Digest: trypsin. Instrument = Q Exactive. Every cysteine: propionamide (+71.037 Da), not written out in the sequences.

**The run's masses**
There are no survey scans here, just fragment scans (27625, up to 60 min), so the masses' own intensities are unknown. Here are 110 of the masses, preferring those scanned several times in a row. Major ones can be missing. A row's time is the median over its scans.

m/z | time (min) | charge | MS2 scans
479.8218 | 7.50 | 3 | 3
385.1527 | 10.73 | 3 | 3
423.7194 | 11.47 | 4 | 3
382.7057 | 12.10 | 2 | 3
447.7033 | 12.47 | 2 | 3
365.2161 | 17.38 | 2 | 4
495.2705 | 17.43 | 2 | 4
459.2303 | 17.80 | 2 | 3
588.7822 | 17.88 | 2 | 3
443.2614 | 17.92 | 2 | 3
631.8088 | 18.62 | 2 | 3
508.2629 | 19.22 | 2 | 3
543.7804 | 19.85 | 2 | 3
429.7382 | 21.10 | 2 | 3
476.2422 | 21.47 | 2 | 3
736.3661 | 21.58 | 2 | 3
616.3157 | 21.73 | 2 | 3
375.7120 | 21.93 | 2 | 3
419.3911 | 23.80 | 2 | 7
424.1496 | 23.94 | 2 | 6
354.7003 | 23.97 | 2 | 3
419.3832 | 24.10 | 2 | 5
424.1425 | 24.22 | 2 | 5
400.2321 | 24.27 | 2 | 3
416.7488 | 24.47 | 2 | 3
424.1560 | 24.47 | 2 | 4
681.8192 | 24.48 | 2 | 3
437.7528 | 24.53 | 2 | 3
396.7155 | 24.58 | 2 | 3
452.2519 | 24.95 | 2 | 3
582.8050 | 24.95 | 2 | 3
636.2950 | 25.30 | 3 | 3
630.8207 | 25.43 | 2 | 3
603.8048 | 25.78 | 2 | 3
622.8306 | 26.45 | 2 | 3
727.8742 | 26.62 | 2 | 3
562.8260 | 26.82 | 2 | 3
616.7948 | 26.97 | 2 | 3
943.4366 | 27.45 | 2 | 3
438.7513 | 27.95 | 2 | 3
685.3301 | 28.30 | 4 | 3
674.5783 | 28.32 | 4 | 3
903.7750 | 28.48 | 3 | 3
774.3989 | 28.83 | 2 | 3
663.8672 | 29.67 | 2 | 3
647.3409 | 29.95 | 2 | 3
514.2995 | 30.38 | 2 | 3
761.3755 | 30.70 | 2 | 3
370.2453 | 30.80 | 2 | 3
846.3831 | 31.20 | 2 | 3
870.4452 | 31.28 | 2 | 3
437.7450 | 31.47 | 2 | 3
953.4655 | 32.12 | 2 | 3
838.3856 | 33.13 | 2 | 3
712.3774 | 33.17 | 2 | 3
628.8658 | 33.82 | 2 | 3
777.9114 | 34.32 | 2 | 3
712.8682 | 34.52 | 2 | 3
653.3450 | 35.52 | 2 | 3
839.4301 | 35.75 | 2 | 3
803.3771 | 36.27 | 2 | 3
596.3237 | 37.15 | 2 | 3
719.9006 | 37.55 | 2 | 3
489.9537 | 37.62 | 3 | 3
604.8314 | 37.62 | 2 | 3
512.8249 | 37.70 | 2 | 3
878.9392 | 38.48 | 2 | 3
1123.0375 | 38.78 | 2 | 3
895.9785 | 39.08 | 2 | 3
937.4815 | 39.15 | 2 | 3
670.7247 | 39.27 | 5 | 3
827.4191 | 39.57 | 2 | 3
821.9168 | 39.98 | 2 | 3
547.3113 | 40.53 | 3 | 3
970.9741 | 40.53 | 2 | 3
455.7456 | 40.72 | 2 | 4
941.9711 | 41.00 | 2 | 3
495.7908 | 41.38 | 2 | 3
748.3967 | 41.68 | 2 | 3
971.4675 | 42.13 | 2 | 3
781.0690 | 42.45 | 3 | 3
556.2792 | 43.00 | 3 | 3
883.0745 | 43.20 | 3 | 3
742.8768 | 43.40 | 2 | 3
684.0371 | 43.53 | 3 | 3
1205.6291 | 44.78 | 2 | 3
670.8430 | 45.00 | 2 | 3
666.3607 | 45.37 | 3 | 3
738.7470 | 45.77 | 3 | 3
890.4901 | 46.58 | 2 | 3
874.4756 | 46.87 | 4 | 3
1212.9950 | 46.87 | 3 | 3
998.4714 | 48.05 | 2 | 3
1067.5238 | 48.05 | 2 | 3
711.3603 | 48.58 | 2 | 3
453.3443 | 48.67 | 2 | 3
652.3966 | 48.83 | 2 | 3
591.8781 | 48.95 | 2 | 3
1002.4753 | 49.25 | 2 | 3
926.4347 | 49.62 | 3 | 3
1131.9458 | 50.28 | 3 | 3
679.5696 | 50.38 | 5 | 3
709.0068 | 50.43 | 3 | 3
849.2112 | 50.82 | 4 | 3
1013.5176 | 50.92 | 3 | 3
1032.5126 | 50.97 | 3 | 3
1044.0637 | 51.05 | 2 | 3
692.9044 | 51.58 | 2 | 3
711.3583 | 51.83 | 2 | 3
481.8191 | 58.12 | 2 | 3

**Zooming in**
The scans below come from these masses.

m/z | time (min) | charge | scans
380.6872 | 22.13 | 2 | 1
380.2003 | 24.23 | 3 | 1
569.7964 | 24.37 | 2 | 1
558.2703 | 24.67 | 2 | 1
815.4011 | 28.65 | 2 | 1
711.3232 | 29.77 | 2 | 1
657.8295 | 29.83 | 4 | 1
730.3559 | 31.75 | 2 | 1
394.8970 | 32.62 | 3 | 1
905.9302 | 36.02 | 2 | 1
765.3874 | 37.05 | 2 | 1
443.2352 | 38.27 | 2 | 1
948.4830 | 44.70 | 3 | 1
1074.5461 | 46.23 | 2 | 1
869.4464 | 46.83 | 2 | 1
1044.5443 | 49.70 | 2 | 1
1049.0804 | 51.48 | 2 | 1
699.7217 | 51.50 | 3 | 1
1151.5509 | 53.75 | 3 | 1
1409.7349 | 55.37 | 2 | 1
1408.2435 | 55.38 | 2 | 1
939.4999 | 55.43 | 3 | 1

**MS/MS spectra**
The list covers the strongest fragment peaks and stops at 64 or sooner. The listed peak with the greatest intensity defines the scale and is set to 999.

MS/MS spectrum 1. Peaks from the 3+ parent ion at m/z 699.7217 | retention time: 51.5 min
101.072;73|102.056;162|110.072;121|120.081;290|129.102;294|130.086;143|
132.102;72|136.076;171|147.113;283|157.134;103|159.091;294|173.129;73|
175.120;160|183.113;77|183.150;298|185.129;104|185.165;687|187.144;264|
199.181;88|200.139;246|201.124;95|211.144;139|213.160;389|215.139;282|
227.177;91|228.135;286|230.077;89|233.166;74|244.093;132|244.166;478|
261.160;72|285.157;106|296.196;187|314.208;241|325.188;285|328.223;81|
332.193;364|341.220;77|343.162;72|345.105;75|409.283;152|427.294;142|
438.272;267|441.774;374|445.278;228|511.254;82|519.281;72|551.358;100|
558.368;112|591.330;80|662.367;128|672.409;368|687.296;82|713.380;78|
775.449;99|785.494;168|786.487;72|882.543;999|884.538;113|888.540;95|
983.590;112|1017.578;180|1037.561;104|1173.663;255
What each peak is: 882.54 = y8+ | 185.17 = a2+ | 213.16 = b2+ | 441.77 = y8++ | 672.41 = y6+ | 332.19 = y3+ | 183.15 = internal PL-CO | 129.10 = y1-H2O+ | 228.14 = internal LN | 325.19 = internal PLN | 147.11 = y1+ | 215.14 = internal TL | 438.27 = internal PLNL | 187.14 = internal TL-CO | 200.14 = internal LN-CO | 314.21 = b3+ | 445.28 = y4+ | 296.20 = b3-H2O+ | 785.49 = y7+ | 102.06 = imm(E) | 409.28 = b4-H2O+ | 130.09 = y1-NH3+ | 427.29 = b4+ | 211.14 = internal PL | 558.37 = y5+ | 983.59 = y9+ | 551.36 = internal PLNLI | 201.12 = internal VT | 227.18 = internal LL | 230.08 = internal ND | 199.18 = internal LL-CO | 328.22 = internal TLL | 183.11 = internal VT-H2O | 341.22 = internal LLN | 345.11 = internal NDD | 101.07 = imm(Q) | 173.13 = internal VT-CO | 343.16 = internal LND
Top candidate: LVTLLNDDETTPLNLIGQK
Estimated confidence: 99%

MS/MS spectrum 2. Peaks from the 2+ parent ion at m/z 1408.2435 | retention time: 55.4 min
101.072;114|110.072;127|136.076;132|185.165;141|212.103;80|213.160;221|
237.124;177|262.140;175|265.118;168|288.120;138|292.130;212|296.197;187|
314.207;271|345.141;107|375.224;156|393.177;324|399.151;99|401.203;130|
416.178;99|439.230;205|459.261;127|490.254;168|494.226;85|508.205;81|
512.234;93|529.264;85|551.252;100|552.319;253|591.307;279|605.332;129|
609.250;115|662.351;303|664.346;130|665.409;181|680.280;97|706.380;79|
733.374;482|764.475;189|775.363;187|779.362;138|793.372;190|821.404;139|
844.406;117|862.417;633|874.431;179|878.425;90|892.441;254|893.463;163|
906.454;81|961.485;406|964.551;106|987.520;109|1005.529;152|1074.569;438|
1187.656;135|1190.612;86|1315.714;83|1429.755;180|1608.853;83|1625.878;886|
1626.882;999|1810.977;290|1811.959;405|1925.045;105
What each peak is: 1626.88 = y15+ M+1 | 1625.88 = y15+ | 862.42 = y8+ | 733.37 = y7+ | 1074.57 = y10+ | 961.49 = y9+ | 393.18 = internal TYQ | 314.21 = b3+ | 892.44 = b8+ | 552.32 = internal PVNQI | 213.16 = b2+ | 292.13 = internal YQ | 439.23 = internal QPVN | 296.20 = b3-H2O+ | 1429.76 = y13+ | 874.43 = b8-H2O+ | 237.12 = internal TY-CO | 262.14 = y2+ | 490.25 = y4+ | 265.12 = internal TY | 375.22 = y3+ | 1005.53 = b9+ | 185.17 = a2+ | 821.40 = b7+ | 288.12 = internal TDA | 1187.66 = y11+ | 136.08 = imm(Y) | 401.20 = internal TDAL | 605.33 = b5+ | 459.26 = b4-H2O+ | 844.41 = y8-H2O+ | 101.07 = imm(Q) | 987.52 = b9-H2O+ | 345.14 = internal QTD | 416.18 = internal QTDA | 1190.61 = b11+ | 494.23 = internal TYQT | 1315.71 = y12+ | 1608.85 = y15-NH3+ | 508.21 = internal YQTD | 706.38 = b6+
Top candidate: LVTYQTDALGQPVNQILVEAATDIDK
Estimated confidence: 99%

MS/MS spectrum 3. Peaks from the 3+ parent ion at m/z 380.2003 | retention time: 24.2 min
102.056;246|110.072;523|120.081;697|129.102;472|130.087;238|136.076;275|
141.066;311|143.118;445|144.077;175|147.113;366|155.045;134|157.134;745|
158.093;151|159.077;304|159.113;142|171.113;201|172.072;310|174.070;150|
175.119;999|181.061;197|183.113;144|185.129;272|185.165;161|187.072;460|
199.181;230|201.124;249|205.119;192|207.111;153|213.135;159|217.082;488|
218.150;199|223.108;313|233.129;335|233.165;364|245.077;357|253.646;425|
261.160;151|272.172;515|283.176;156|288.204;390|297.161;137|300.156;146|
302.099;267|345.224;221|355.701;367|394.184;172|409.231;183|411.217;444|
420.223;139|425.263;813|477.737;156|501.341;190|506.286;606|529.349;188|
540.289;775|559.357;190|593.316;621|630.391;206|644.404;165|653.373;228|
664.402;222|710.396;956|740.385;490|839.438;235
What each peak is: 175.12 = y1+ | 710.40 = y6+ | 425.26 = y3+ | 540.29 = y4+ | 157.13 = a2+ | 110.07 = imm(H) | 411.22 = y7-H2O++ | 288.20 = y2+ | 355.70 = y6++ | 185.13 = b2+ | 302.10 = internal DEG | 102.06 = imm(E) | 839.44 = y7+ | 653.37 = y5+ | 213.14 = y3++ | 477.74 = y8++ | 158.09 = y1-NH3+ | 300.16 = b3+ | 420.22 = y7++
Top candidate: LADEGLDHLR
Estimated confidence: 99%
Probable second peptide in the scan: NGIIFSPHPR/3 at m/z 379.88, with 172.07 = b2+ | 272.17 = y2+ | 409.23 = y3+ | 506.29 = y4+ | 593.32 = y5+ | 740.39 = y6+

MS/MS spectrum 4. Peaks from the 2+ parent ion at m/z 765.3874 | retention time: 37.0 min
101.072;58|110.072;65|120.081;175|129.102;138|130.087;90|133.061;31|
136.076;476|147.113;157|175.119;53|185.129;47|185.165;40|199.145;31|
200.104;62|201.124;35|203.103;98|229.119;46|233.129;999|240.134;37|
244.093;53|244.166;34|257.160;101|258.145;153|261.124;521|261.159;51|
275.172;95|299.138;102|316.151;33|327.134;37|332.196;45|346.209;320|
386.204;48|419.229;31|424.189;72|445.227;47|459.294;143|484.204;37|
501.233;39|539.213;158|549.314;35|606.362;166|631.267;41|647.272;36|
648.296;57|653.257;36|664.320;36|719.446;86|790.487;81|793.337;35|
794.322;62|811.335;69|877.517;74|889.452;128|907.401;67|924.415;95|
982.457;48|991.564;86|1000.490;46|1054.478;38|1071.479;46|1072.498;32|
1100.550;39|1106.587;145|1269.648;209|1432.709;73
What each peak is: 233.13 = a2+ | 261.12 = b2+ | 136.08 = imm(Y) | 346.21 = y3+ | 1269.65 = y11+ | 120.08 = imm(F) | 606.36 = y5+ | 539.21 = b4+ | 147.11 = y1+ | 258.15 = y2-NH3+ | 1106.59 = y10+ | 459.29 = y4+ | 129.10 = y1-H2O+ | 299.14 = internal YY-CO | 257.16 = y2-H2O+ | 924.42 = b8+ | 275.17 = y2+ | 130.09 = y1-NH3+ | 991.56 = y9+ | 719.45 = y6+ | 790.49 = y7+ | 877.52 = y8+ | 1432.71 = y12+ | 424.19 = b3+ | 200.10 = internal AQ | 101.07 = imm(Q) | 261.16 = internal LF | 386.20 = internal NSAL | 185.13 = internal AL | 1071.48 = b9+ | 332.20 = internal ALF | 327.13 = internal YY | 653.26 = b5+ | 419.23 = internal SALF
Top candidate: PYYDNSALFIAQK
Estimated confidence: 99%

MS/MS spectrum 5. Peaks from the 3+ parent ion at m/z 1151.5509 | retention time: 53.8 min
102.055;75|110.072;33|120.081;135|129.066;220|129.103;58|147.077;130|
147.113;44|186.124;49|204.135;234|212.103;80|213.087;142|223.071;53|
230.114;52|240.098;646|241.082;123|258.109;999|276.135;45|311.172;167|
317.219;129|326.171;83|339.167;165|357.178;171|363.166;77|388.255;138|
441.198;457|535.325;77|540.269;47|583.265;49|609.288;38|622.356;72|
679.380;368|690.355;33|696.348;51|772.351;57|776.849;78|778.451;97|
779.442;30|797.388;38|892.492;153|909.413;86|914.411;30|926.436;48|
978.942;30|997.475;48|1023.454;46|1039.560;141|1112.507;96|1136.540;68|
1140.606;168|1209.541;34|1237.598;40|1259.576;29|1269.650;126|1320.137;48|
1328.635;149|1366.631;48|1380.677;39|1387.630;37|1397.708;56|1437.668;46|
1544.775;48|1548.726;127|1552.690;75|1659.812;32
What each peak is: 258.11 = b2+ | 240.10 = b2-H2O+ | 441.20 = internal PDLD | 679.38 = y7+ | 204.14 = y2+ | 357.18 = b3+ | 1140.61 = y11+ | 339.17 = b3-H2O+ | 892.49 = y9+ | 1328.64 = y24++ | 213.09 = internal PD | 1039.56 = y10+ | 388.26 = y4+ | 120.08 = imm(F) | 317.22 = y3+ | 1548.73 = y28++ | 1269.65 = y12+ | 241.08 = b2-NH3+ | 778.45 = y8+ | 326.17 = internal PDL | 535.33 = y5+ | 363.17 = internal TFN | 102.06 = a1+ | 622.36 = y6+ | 129.10 = y1-H2O+ | 1397.71 = y13+ | 230.11 = a2+ | 696.35 = internal PAYHNL | 583.27 = internal PAYHN | 186.12 = y2-H2O+ | 1544.78 = y14+ | 1320.14 = y24-NH3++ | 276.14 = internal FQ | 147.11 = y1+ | 1380.68 = y13-NH3+ | 797.39 = b14++ | 609.29 = internal PDLDPA | 1387.63 = b24++ | 110.07 = imm(H) | 690.36 = y13-H2O++ | 1659.81 = y15+
Top candidate: EQVPDLDPAYHNLTEADFQETFNVGSFAIGK
Estimated confidence: 99%

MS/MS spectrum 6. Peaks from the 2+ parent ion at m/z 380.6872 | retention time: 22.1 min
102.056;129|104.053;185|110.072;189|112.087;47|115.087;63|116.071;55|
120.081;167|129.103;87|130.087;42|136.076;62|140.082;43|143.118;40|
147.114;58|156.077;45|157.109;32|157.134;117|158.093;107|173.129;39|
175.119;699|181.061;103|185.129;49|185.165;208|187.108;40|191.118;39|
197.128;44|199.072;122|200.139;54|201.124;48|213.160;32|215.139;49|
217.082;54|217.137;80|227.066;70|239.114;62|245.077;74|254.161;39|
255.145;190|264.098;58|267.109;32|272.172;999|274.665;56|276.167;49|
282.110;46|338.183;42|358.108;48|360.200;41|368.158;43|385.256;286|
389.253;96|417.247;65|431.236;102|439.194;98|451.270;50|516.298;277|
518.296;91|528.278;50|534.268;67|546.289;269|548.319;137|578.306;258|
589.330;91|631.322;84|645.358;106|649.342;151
What each peak is: -
Top candidate: unidentified

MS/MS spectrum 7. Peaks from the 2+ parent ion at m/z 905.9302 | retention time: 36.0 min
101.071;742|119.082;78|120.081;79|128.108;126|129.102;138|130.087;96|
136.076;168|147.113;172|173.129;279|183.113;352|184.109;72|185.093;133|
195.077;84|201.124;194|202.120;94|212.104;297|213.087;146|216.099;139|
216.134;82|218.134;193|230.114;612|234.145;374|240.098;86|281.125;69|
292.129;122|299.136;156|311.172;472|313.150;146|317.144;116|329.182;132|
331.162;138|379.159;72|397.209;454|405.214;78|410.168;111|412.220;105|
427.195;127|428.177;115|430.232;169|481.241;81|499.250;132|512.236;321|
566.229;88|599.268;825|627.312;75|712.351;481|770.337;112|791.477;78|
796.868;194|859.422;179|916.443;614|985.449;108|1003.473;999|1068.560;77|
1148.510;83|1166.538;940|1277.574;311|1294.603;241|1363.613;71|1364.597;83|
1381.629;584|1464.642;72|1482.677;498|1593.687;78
What each peak is: 1003.47 = y9+ | 1166.54 = y10+ | 599.27 = y5+ | 101.07 = imm(Q) | 916.44 = y8+ | 230.11 = internal TQ | 1381.63 = y12+ | 1482.68 = y13+ | 712.35 = y6+ | 311.17 = b3-H2O+ | 397.21 = y3+ | 234.15 = y2+ | 183.11 = b2-H2O+ | 512.24 = y4+ | 1277.57 = y11-NH3+ | 212.10 = internal TQ-H2O | 173.13 = a2+ | 1294.60 = y11+ | 796.87 = y14-H2O++ | 201.12 = b2+ | 859.42 = y7+ | 147.11 = y1+ | 430.23 = b4+ | 136.08 = imm(Y) | 299.14 = internal QTS-H2O | 313.15 = internal TQT-H2O | 216.10 = internal SQ | 129.10 = y1-H2O+ | 331.16 = internal TQT | 499.25 = b5-H2O+ | 329.18 = b3+ | 292.13 = internal QY | 317.14 = internal QTS | 412.22 = b4-H2O+ | 130.09 = y1-NH3+ | 202.12 = internal TQ-CO | 1364.60 = y12-NH3+ | 216.13 = y2-H2O+ | 120.08 = imm(F) | 405.21 = internal SGFL | 627.31 = b6-H2O+ | 379.16 = internal SQY | 1363.61 = y12-H2O+
Top candidate: VTQTSQYSGFLSDYSK
Estimated confidence: 99%

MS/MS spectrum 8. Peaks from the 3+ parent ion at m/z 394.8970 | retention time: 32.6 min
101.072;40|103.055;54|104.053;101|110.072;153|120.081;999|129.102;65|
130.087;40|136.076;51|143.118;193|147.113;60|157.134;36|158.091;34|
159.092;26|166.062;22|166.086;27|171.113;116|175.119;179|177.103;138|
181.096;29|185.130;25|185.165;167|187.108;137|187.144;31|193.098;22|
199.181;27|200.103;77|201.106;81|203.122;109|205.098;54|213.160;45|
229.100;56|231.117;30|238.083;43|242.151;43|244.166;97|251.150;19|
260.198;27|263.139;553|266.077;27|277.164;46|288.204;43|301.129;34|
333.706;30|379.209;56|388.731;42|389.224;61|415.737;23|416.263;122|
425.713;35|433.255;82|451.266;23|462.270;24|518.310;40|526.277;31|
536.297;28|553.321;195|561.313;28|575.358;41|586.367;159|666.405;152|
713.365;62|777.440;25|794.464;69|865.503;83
What each peak is: 120.08 = imm(F) | 553.32 = y4+ | 143.12 = internal GL-CO | 175.12 = y1+ | 110.07 = imm(H) | 666.41 = y5+ | 177.10 = a2+ | 416.26 = y3+ | 171.11 = internal GL | 865.50 = y7+ | 433.26 = y7++ | 200.10 = internal AQ | 794.46 = y6+ | 379.21 = internal QLH | 205.10 = b2+ | 277.16 = y4++ | 242.15 = internal QL | 288.20 = y2+ | 518.31 = y9++ | 101.07 = imm(Q) | 157.13 = internal LA-CO | 158.09 = y1-NH3+ | 333.71 = y5++ | 536.30 = y4-NH3+ | 185.13 = internal LA | 777.44 = y6-NH3+ | 251.15 = internal LH
Top candidate: FGLAQLHQLR
Estimated confidence: 98%

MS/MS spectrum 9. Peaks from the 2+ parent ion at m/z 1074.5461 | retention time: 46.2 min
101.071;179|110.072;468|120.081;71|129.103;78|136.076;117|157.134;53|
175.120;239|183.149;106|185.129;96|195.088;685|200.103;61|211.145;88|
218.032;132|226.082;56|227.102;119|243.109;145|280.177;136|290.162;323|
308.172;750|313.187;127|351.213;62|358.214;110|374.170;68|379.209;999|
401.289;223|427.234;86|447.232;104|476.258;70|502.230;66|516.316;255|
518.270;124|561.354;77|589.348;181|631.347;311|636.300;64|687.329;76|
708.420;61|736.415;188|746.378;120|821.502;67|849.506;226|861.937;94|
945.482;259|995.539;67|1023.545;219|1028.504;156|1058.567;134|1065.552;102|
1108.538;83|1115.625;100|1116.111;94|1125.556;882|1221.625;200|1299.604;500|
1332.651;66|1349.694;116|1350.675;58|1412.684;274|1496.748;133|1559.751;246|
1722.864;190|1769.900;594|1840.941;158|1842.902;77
What each peak is: 379.21 = b4+ | 1125.56 = y10+ | 308.17 = b3+ | 195.09 = b2+ | 1769.90 = y15+ | 1299.60 = y11+ | 110.07 = imm(H) | 290.16 = b3-H2O+ | 631.35 = y5+ | 1412.68 = y12+ | 516.32 = y4+ | 1559.75 = y13+ | 175.12 = y1+ | 849.51 = b8+ | 401.29 = y3+ | 1023.55 = b9+ | 736.42 = b7+ | 589.35 = b6+ | 1840.94 = y16+ | 1028.50 = y9+ | 280.18 = a3+ | 746.38 = y6+ | 358.21 = internal PIF | 183.15 = internal PI-CO | 1065.55 = p-H2O++ | 185.13 = internal IA | 211.15 = internal PI | 1108.54 = y10-NH3+ | 561.35 = a6+ | 1842.90 = b17-H2O+ | 120.08 = imm(F) | 476.26 = b5+ | 821.50 = a8+ | 351.21 = a4+ | 708.42 = a7+ | 157.13 = internal IA-CO
Top candidate: HGIAPIFICPPNADDDLLR
Estimated confidence: 99%

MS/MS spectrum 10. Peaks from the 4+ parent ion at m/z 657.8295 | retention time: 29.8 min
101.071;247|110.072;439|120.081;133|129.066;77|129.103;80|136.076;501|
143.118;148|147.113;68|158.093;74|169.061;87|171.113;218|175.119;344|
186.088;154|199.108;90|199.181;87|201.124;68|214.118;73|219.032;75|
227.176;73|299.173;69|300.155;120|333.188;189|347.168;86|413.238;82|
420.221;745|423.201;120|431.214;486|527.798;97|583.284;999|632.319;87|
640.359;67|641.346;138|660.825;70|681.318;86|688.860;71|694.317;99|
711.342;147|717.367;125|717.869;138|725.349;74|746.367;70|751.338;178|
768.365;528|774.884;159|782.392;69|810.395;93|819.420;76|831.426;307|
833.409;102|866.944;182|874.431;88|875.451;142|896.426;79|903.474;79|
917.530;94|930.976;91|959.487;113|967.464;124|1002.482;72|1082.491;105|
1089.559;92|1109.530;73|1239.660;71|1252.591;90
What each peak is: 583.28 = y5+ | 420.22 = y4+ | 768.37 = y7+ | 136.08 = imm(Y) | 110.07 = imm(H) | 175.12 = y1+ | 831.43 = b15++ | 101.07 = imm(Q) | 171.11 = b2+ | 333.19 = y3+ | 866.94 = b16++ | 751.34 = y7-NH3+ | 186.09 = internal QG | 143.12 = a2+ | 711.34 = y6+ | 717.87 = b13++ M+1 | 120.08 = imm(F) | 717.37 = b13++ | 967.46 = y9+ | 300.16 = internal LDA | 423.20 = internal HGLD | 959.49 = b18++ | 1082.49 = y10+ | 694.32 = y6-NH3+ | 930.98 = b17++ | 1252.59 = y12+ | 347.17 = y6-H2O++ | 896.43 = y8+ | 158.09 = y1-NH3+ | 1239.66 = b11+ | 688.86 = b12++ | 299.17 = internal GLQ | 201.12 = internal TV
Top candidate: LGLQNTHFQTVHGLDAQGQYSSAR
Estimated confidence: 99%

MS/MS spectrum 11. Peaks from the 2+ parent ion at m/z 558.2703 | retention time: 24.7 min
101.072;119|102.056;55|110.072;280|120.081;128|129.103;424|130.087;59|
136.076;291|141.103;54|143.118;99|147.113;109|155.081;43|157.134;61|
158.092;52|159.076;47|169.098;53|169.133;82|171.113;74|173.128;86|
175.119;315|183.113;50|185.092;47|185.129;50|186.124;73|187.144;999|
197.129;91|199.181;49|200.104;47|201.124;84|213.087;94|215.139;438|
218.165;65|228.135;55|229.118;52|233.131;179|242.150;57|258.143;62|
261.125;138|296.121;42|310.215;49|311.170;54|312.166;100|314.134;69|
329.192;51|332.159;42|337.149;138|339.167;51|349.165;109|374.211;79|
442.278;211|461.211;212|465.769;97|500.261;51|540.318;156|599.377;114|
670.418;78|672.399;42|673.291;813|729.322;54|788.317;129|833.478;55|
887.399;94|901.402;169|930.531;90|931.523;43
What each peak is: 187.14 = a2+ | 673.29 = y6+ | 215.14 = b2+ | 175.12 = y1+ | 461.21 = y4+ | 901.40 = y8+ | 337.15 = y6++ | 788.32 = y7+ | 213.09 = internal DP | 197.13 = b2-H2O+ | 201.12 = internal LD-CO | 158.09 = y1-NH3+ | 229.12 = internal LD | 310.22 = b3-H2O+ | 185.09 = internal DP-CO
Top candidate: TLLDPDNGDR
Estimated confidence: 99%

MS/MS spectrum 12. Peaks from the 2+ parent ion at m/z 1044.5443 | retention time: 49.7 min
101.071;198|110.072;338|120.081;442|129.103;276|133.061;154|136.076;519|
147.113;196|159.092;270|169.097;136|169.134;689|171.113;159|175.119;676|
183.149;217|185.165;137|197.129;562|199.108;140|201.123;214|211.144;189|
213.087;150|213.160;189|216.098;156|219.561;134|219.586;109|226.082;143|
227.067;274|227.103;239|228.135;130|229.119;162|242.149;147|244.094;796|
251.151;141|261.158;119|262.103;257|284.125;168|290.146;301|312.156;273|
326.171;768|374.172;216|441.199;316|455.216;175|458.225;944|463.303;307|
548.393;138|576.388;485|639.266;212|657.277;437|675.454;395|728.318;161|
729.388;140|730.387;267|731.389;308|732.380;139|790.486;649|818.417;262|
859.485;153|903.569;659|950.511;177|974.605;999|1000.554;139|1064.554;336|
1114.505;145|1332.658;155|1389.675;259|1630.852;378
What each peak is: 974.61 = b9+ | 458.23 = y4+ | 244.09 = y2-H2O+ | 326.17 = internal PID | 903.57 = b8+ | 790.49 = b7+ | 576.39 = b5+ | 657.28 = internal PIDESD | 675.45 = b6+ | 110.07 = imm(H) | 441.20 = y4-NH3+ | 463.30 = b4+ | 312.16 = internal DPV | 262.10 = y2+ | 213.16 = b2+ | 455.22 = internal PIDE | 133.06 = y1+ | 548.39 = a5+ | 185.17 = a2+
Top candidate: VLLHLVDIAPIDESDPVEN
Estimated confidence: 50%
Other possibilities: VLLHLVDLAPIDESDPVEN - 50%
I/L variants: identical fragment masses.

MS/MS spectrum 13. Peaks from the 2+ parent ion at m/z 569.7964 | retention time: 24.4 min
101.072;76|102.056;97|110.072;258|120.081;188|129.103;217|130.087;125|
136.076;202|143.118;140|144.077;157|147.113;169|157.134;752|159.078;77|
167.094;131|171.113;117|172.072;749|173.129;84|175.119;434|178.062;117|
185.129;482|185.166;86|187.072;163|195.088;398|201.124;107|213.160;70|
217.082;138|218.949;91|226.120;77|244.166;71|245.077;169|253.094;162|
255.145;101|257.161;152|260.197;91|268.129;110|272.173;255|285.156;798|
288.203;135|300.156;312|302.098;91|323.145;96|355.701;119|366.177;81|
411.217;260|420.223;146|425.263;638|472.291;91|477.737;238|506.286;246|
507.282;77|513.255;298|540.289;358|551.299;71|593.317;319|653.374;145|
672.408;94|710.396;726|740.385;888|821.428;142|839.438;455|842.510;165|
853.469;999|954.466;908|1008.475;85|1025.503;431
Same neutral mass as scan 3, in a different charge state and at about the same time. Recurring here: scan 3's y3+, y4+, y5+, y6+, y6++, y7+, y7++ and y8++.
What each peak is: 954.47 = y8+ | 157.13 = a2+ | 710.40 = y6+ | 425.26 = y3+ | 185.13 = b2+ | 839.44 = y7+ | 175.12 = y1+ | 1025.50 = y9+ | 540.29 = y4+ | 300.16 = b3+ | 513.26 = y9++ | 411.22 = y7-H2O++ | 110.07 = imm(H) | 477.74 = y8++ | 245.08 = internal DE | 187.07 = internal AD | 253.09 = internal DH | 420.22 = y7++ | 653.37 = y5+ | 821.43 = y7-H2O+ | 143.12 = internal GL-CO | 217.08 = internal DE-CO | 288.20 = y2+ | 355.70 = y6++ | 171.11 = internal GL | 102.06 = imm(E) | 302.10 = internal DEG | 1008.48 = y9-NH3+ | 366.18 = internal LDH | 159.08 = internal AD-CO
Top candidate: LADEGLDHLR
Estimated confidence: 99%
Probable second peptide in the scan: NGIIFSPHPR/2 at m/z 569.31, with 172.07 = b2+ | 272.17 = y2+ | 285.16 = b3+ | 506.29 = y4+ | 593.32 = y5+ | 740.39 = y6+ | 853.47 = y7+

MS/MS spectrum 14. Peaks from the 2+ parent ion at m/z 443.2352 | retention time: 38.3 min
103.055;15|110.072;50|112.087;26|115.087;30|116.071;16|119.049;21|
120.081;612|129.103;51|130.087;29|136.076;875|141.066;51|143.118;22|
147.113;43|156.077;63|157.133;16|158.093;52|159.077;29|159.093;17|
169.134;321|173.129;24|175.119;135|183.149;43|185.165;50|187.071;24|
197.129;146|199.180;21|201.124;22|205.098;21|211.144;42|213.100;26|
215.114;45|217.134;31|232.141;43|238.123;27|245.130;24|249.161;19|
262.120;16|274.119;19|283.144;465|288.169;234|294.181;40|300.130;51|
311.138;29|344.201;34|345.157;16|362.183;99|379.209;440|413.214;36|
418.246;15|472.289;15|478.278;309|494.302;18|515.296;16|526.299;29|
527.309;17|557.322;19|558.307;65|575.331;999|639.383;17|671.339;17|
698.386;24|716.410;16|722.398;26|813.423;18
What each peak is: 575.33 = y5+ | 136.08 = imm(Y) | 120.08 = imm(F) | 283.14 = a2+ | 379.21 = y3+ | 169.13 = internal PV-CO | 478.28 = y4+ | 288.17 = y5++ | 197.13 = internal PV | 175.12 = y1+ | 362.18 = y3-NH3+ | 558.31 = y5-NH3+ | 158.09 = y1-NH3+ | 215.11 = y2-NH3+ | 232.14 = y2+ | 217.13 = internal FP-CO | 311.14 = b2+ | 722.40 = y6+ | 112.09 = imm(R-NH3) | 245.13 = internal FP | 205.10 = internal FG
Top candidate: YFPVFGR
Estimated confidence: 99%

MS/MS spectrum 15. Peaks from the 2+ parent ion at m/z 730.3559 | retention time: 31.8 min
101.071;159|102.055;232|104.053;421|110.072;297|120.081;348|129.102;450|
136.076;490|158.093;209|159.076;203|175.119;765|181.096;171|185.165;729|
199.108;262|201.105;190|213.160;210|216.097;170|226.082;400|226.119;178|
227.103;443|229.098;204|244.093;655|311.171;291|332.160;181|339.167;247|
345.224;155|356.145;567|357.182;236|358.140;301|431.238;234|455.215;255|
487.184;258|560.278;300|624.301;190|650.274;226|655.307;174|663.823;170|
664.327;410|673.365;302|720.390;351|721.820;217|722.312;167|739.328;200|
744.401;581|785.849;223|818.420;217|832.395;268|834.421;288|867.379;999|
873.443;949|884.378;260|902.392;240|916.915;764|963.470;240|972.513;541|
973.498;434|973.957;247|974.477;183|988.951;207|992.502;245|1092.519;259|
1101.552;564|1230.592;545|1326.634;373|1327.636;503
What each peak is: 873.44 = y7+ | 175.12 = y1+ | 744.40 = y6+ | 356.15 = internal PEE | 1101.55 = y9+ | 1230.59 = y10+ | 972.51 = y8+ | 1327.64 = y11+ | 104.05 = imm(M) | 664.33 = y11++ | 673.37 = y5+ | 358.14 = b3+ | 560.28 = y4+ | 487.18 = b4+ | 455.22 = internal PEEV | 431.24 = y3+ | 102.06 = imm(E) | 158.09 = y1-NH3+ | 229.10 = b2+ | 201.11 = a2+ | 101.07 = imm(Q)
Top candidate: MPEEVEALEQQR selected as M+1
Estimated confidence: 99%

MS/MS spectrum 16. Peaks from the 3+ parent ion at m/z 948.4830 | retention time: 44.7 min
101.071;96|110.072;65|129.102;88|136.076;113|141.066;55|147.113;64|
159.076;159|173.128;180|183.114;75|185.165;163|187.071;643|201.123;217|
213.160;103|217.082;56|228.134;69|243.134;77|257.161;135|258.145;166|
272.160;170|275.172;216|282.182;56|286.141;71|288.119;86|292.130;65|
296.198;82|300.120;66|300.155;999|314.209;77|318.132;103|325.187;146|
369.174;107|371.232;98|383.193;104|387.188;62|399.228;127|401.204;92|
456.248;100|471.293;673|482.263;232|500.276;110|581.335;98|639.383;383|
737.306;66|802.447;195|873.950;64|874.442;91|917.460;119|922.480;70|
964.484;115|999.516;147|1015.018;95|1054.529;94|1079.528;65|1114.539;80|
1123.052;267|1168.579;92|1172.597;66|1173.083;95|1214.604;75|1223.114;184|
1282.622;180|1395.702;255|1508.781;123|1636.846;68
What each peak is: 300.16 = b3+ | 471.29 = y4+ | 187.07 = b2+ | 639.38 = y6+ | 1123.05 = y19++ | 1395.70 = y12+ | 482.26 = b5-H2O+ | 201.12 = internal VT | 275.17 = y2+ | 802.45 = y7+ | 1223.11 = y21++ | 173.13 = internal VT-CO | 1282.62 = y11+ | 272.16 = a3+ | 258.15 = y2-NH3+ | 185.17 = internal LV-CO | 159.08 = a2+ | 325.19 = internal PVQ | 257.16 = y2-H2O+ | 399.23 = b4+ | 1508.78 = y13+ | 964.48 = y16++ | 136.08 = imm(Y) | 500.28 = b5+ | 213.16 = internal LV | 318.13 = internal SET | 581.34 = b6-H2O+ | 371.23 = a4+ | 101.07 = imm(Q) | 1015.02 = y17++ | 1054.53 = y9+ | 1168.58 = y10+ | 874.44 = y15-NH3++ | 129.10 = y1-H2O+ | 296.20 = internal LVT-H2O | 1114.54 = y19-NH3++ | 314.21 = internal LVT | 243.13 = internal EL | 183.11 = internal VT-H2O | 1214.60 = y21-NH3++ | 228.13 = internal LN | 1636.85 = y14+ | 300.12 = internal SET-H2O | 1172.60 = y20++ | 292.13 = internal YQ | 110.07 = imm(H) | 1079.53 = b10+ | 873.95 = y15-H2O++ | 147.11 = y1+ | 217.08 = internal SE
Top candidate: GELVTVSETYQQILNNHDYPAPVQK
Estimated confidence: 99%

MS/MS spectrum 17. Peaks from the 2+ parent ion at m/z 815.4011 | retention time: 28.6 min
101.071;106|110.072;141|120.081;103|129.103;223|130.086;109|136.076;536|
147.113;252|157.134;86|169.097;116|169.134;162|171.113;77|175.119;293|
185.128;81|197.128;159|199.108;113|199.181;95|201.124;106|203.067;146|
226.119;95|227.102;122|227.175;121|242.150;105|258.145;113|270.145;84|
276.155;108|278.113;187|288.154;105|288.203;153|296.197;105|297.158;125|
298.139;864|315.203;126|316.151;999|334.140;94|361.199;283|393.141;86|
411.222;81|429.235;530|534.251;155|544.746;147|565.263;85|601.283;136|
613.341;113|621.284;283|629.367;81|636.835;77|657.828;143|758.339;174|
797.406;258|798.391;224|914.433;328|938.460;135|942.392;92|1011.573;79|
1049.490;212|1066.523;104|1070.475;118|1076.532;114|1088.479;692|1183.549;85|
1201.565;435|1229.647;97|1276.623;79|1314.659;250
What each peak is: 316.15 = b3+ | 298.14 = b3-H2O+ | 1088.48 = y10+ | 429.24 = b4+ | 1201.57 = y11+ | 914.43 = y9+ | 621.28 = y6+ | 147.11 = y1+ | 1314.66 = y12+ | 129.10 = y1-H2O+ | 758.34 = y7+ | 544.75 = y10++ | 203.07 = b2+ | 657.83 = y12++ | 110.07 = imm(H) | 601.28 = y11++ | 227.18 = internal IL | 1070.48 = y10-H2O+ | 258.15 = y2-H2O+ | 130.09 = y1-NH3+ | 276.16 = y2+ | 201.12 = internal SI | 288.15 = a3+ | 199.18 = internal IL-CO | 1183.55 = y11-H2O+ | 411.22 = b4-H2O+
Top candidate: DSILLCVGHNSGSEK
Estimated confidence: 98%

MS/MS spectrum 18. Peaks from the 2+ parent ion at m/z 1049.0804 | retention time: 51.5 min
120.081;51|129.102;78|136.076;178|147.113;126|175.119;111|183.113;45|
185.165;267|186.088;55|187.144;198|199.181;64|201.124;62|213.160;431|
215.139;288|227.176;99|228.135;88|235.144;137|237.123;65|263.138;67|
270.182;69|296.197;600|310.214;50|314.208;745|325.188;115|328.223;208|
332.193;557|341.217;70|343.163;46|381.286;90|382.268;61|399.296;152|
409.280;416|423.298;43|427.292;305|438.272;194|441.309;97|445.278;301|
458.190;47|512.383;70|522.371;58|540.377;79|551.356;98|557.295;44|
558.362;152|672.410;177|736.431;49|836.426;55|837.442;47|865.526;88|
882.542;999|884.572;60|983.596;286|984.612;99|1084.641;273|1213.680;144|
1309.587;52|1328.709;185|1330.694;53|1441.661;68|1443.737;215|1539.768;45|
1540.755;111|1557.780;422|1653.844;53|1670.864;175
Same neutral mass as scan 1, at another charge and at about the same time. Recurring here: scan 1's b4+, y1+, y3+, y4+, y5+, y6+, y8+ and y9+.
What each peak is: 882.54 = y8+ | 314.21 = b3+ | 296.20 = b3-H2O+ | 332.19 = y3+ | 213.16 = b2+ | 1557.78 = y14+ | 409.28 = b4-H2O+ | 427.29 = b4+ | 445.28 = y4+ | 215.14 = internal TL | 983.60 = y9+ | 1084.64 = y10+ | 185.17 = a2+ | 1443.74 = y13+ | 328.22 = internal TLL | 187.14 = internal TL-CO | 438.27 = internal PLNL | 1328.71 = y12+ | 672.41 = y6+ | 1670.86 = y15+ | 558.36 = y5+ | 399.30 = a4+ | 1213.68 = y11+ | 147.11 = y1+ | 325.19 = internal PLN | 1540.76 = y14-NH3+ | 227.18 = internal LL | 551.36 = internal PLNLI | 228.14 = internal LN | 540.38 = b5+ | 129.10 = y1-H2O+ | 341.22 = internal LLN | 512.38 = a5+ | 199.18 = internal LL-CO | 201.12 = internal VT | 522.37 = b5-H2O+ | 186.09 = internal GQ | 1653.84 = y15-NH3+ | 310.21 = internal TLL-H2O | 458.19 = internal LNDD | 343.16 = internal LND | 183.11 = internal VT-H2O
Top candidate: LVTLLNDDETTPLNLIGQK
Estimated confidence: 99%

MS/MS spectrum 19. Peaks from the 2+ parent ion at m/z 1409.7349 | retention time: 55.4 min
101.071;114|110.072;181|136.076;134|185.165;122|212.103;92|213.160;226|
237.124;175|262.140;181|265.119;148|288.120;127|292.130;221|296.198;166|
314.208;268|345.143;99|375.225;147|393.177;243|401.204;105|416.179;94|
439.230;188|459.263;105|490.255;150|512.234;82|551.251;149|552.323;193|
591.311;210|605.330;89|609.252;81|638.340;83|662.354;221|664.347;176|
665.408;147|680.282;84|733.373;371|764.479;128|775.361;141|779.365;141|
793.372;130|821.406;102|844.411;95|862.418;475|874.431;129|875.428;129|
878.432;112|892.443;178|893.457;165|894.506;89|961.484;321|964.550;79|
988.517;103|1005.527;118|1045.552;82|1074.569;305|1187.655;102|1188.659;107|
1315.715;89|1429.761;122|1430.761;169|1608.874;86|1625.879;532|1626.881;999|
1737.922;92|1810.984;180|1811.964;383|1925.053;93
What each peak is: 1626.88 = y15+ M+1 | 1625.88 = y15+ | 862.42 = y8+ | 733.37 = y7+ | 961.48 = y9+ | 1074.57 = y10+ | 314.21 = b3+ | 393.18 = internal TYQ | 213.16 = b2+ | 292.13 = internal YQ | 439.23 = internal PVNQ | 262.14 = y2+ | 892.44 = b8+ | 237.12 = internal TY-CO | 1430.76 = y13+ M+1 | 296.20 = b3-H2O+ | 490.26 = y4+ | 265.12 = internal TY | 375.23 = y3+ | 136.08 = imm(Y) | 874.43 = b8-H2O+ | 875.43 = b8-H2O+ M+1 | 288.12 = internal TDA | 1429.76 = y13+ | 185.17 = a2+ | 1005.53 = b9+ | 101.07 = imm(Q) | 1188.66 = y11+ M+1 | 401.20 = internal TDAL | 459.26 = b4-H2O+ | 1187.66 = y11+ | 821.41 = b7+ | 345.14 = internal QTD | 844.41 = y8-H2O+ | 416.18 = internal QTDA | 1315.72 = y12+ | 605.33 = b5+
Top candidate: LVTYQTDALGQ(deam)PVNQILVEAATDIDK selected as M+2
Estimated confidence: 45%
Other possibilities: LVTYQTDALGQPVN(deam)QILVEAATDIDK selected as M+2 - 40%

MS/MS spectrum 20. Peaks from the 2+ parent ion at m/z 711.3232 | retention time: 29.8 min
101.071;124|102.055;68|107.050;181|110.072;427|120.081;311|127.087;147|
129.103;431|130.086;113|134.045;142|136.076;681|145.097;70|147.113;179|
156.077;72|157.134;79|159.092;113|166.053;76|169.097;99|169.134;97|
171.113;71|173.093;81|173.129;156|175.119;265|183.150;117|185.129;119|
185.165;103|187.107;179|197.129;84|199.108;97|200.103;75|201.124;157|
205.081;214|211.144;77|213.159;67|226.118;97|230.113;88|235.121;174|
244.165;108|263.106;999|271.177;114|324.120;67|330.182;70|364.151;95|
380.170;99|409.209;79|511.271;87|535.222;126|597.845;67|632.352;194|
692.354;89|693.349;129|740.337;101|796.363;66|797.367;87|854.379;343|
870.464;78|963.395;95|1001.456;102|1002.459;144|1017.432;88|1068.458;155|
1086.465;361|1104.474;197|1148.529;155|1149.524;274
What each peak is: 136.08 = imm(Y) | 110.07 = imm(H) | 1086.47 = b10-H2O+ | 854.38 = b8+ | 205.08 = y2+ | 1104.47 = b10+ | 235.12 = b2+ | 134.05 = y1+ | 740.34 = b7+ | 380.17 = b3-H2O+ | 1017.43 = b9+ | 511.27 = b4+
Top candidate: HPYLGGDNYSIAD
Estimated confidence: 99%

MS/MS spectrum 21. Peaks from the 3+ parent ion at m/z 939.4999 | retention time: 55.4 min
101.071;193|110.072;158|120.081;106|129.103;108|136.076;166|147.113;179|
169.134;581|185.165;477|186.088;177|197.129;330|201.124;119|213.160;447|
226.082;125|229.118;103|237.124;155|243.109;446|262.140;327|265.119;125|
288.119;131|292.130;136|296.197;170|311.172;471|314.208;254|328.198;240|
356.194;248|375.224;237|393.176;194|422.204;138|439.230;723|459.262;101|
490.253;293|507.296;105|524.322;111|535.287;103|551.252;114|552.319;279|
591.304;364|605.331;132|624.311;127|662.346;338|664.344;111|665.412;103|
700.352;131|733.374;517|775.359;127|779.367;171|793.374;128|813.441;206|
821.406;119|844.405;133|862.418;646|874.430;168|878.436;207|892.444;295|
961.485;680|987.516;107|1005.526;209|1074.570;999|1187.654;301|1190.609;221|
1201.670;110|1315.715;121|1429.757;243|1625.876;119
What each peak is: 1074.57 = y10+ | 439.23 = internal QPVN | 961.49 = y9+ | 862.42 = y8+ | 169.13 = internal PV-CO | 733.37 = y7+ | 185.17 = a2+ | 311.17 = internal PVN | 213.16 = b2+ | 243.11 = internal NQ | 591.30 = y5+ | 197.13 = internal PV | 262.14 = y2+ | 1187.65 = y11+ | 892.44 = b8+ | 490.25 = y4+ | 314.21 = b3+ | 356.19 = internal NQI | 1429.76 = y13+ | 375.22 = y3+ | 1190.61 = b11+ | 1005.53 = b9+ | 813.44 = y15++ | 393.18 = internal TYQ | 101.07 = imm(Q) | 147.11 = y1+ | 186.09 = internal GQ | 296.20 = b3-H2O+ | 874.43 = b8-H2O+ | 136.08 = imm(Y) | 237.12 = internal TY-CO | 292.13 = internal YQ | 844.41 = y8-H2O+ | 605.33 = b5+ | 288.12 = internal TDA | 265.12 = internal TY | 1315.72 = y12+ | 821.41 = b7+ | 1625.88 = y15+ | 201.12 = internal VT | 129.10 = y1-H2O+ | 987.52 = b9-H2O+ | 229.12 = internal VE | 459.26 = b4-H2O+
Top candidate: LVTYQTDALGQPVNQILVEAATDIDK selected as M+1
Estimated confidence: 99%

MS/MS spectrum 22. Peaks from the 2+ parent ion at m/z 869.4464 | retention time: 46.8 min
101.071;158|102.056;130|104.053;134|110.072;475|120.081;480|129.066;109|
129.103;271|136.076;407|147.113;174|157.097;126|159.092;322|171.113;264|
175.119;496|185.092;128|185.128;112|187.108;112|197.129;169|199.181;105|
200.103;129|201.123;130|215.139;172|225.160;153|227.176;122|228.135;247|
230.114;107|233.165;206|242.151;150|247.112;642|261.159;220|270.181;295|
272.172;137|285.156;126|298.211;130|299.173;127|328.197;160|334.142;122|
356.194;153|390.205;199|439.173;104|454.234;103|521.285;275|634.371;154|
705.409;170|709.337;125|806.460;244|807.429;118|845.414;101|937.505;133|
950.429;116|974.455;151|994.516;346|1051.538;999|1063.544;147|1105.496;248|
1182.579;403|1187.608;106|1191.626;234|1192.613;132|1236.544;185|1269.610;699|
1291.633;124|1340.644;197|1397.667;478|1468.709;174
What each peak is: 1051.54 = y11+ | 1269.61 = y13+ | 175.12 = y1+ | 120.08 = imm(F) | 1397.67 = y15+ | 1182.58 = y12+ | 994.52 = y10+ | 270.18 = b3+ | 521.29 = y5+ | 129.10 = internal GV-CO | 171.11 = b2+ | 228.14 = internal GVA | 806.46 = y8+ | 1340.64 = y14+ | 1468.71 = y16+ | 705.41 = y7+ | 101.07 = internal AG-CO | 634.37 = y6+ | 242.15 = internal ALG | 104.05 = imm(M) | 937.51 = y9+ | 200.10 = internal AGA | 299.17 = internal VAGA | 285.16 = internal GVAG | 157.10 = internal GV | 185.13 = internal AL | 129.07 = internal AG
Top candidate: IGVAGASMGGMTALGAFAR
Estimated confidence: 99%

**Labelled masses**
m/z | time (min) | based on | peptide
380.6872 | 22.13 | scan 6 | not assigned
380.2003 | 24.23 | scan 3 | LADEGLDHLR
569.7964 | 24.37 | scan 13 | LADEGLDHLR
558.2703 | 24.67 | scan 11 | TLLDPDNGDR
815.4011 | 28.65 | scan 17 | DSILLCVGHNSGSEK
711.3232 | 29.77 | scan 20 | HPYLGGDNYSIAD
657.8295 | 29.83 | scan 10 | LGLQNTHFQTVHGLDAQGQYSSAR
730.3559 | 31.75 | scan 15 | MPEEVEALEQQR selected as M+1
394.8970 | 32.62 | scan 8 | FGLAQLHQLR
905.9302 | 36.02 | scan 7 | VTQTSQYSGFLSDYSK
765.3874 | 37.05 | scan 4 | PYYDNSALFIAQK
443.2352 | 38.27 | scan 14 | YFPVFGR
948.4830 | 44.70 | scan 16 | GELVTVSETYQQILNNHDYPAPVQK
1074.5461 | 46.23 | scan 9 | HGIAPIFICPPNADDDLLR
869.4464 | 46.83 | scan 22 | IGVAGASMGGMTALGAFAR
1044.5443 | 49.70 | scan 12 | VLLHLVDIAPIDESDPVEN (I or L uncertain)
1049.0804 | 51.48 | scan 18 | LVTLLNDDETTPLNLIGQK
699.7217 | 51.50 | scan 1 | LVTLLNDDETTPLNLIGQK
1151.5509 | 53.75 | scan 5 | EQVPDLDPAYHNLTEADFQETFNVGSFAIGK
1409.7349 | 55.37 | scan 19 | LVTYQTDALGQ(deam)PVNQILVEAATDIDK selected as M+2 (uncertain)
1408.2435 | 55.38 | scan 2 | LVTYQTDALGQPVNQILVEAATDIDK
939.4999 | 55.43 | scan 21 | LVTYQTDALGQPVNQILVEAATDIDK selected as M+1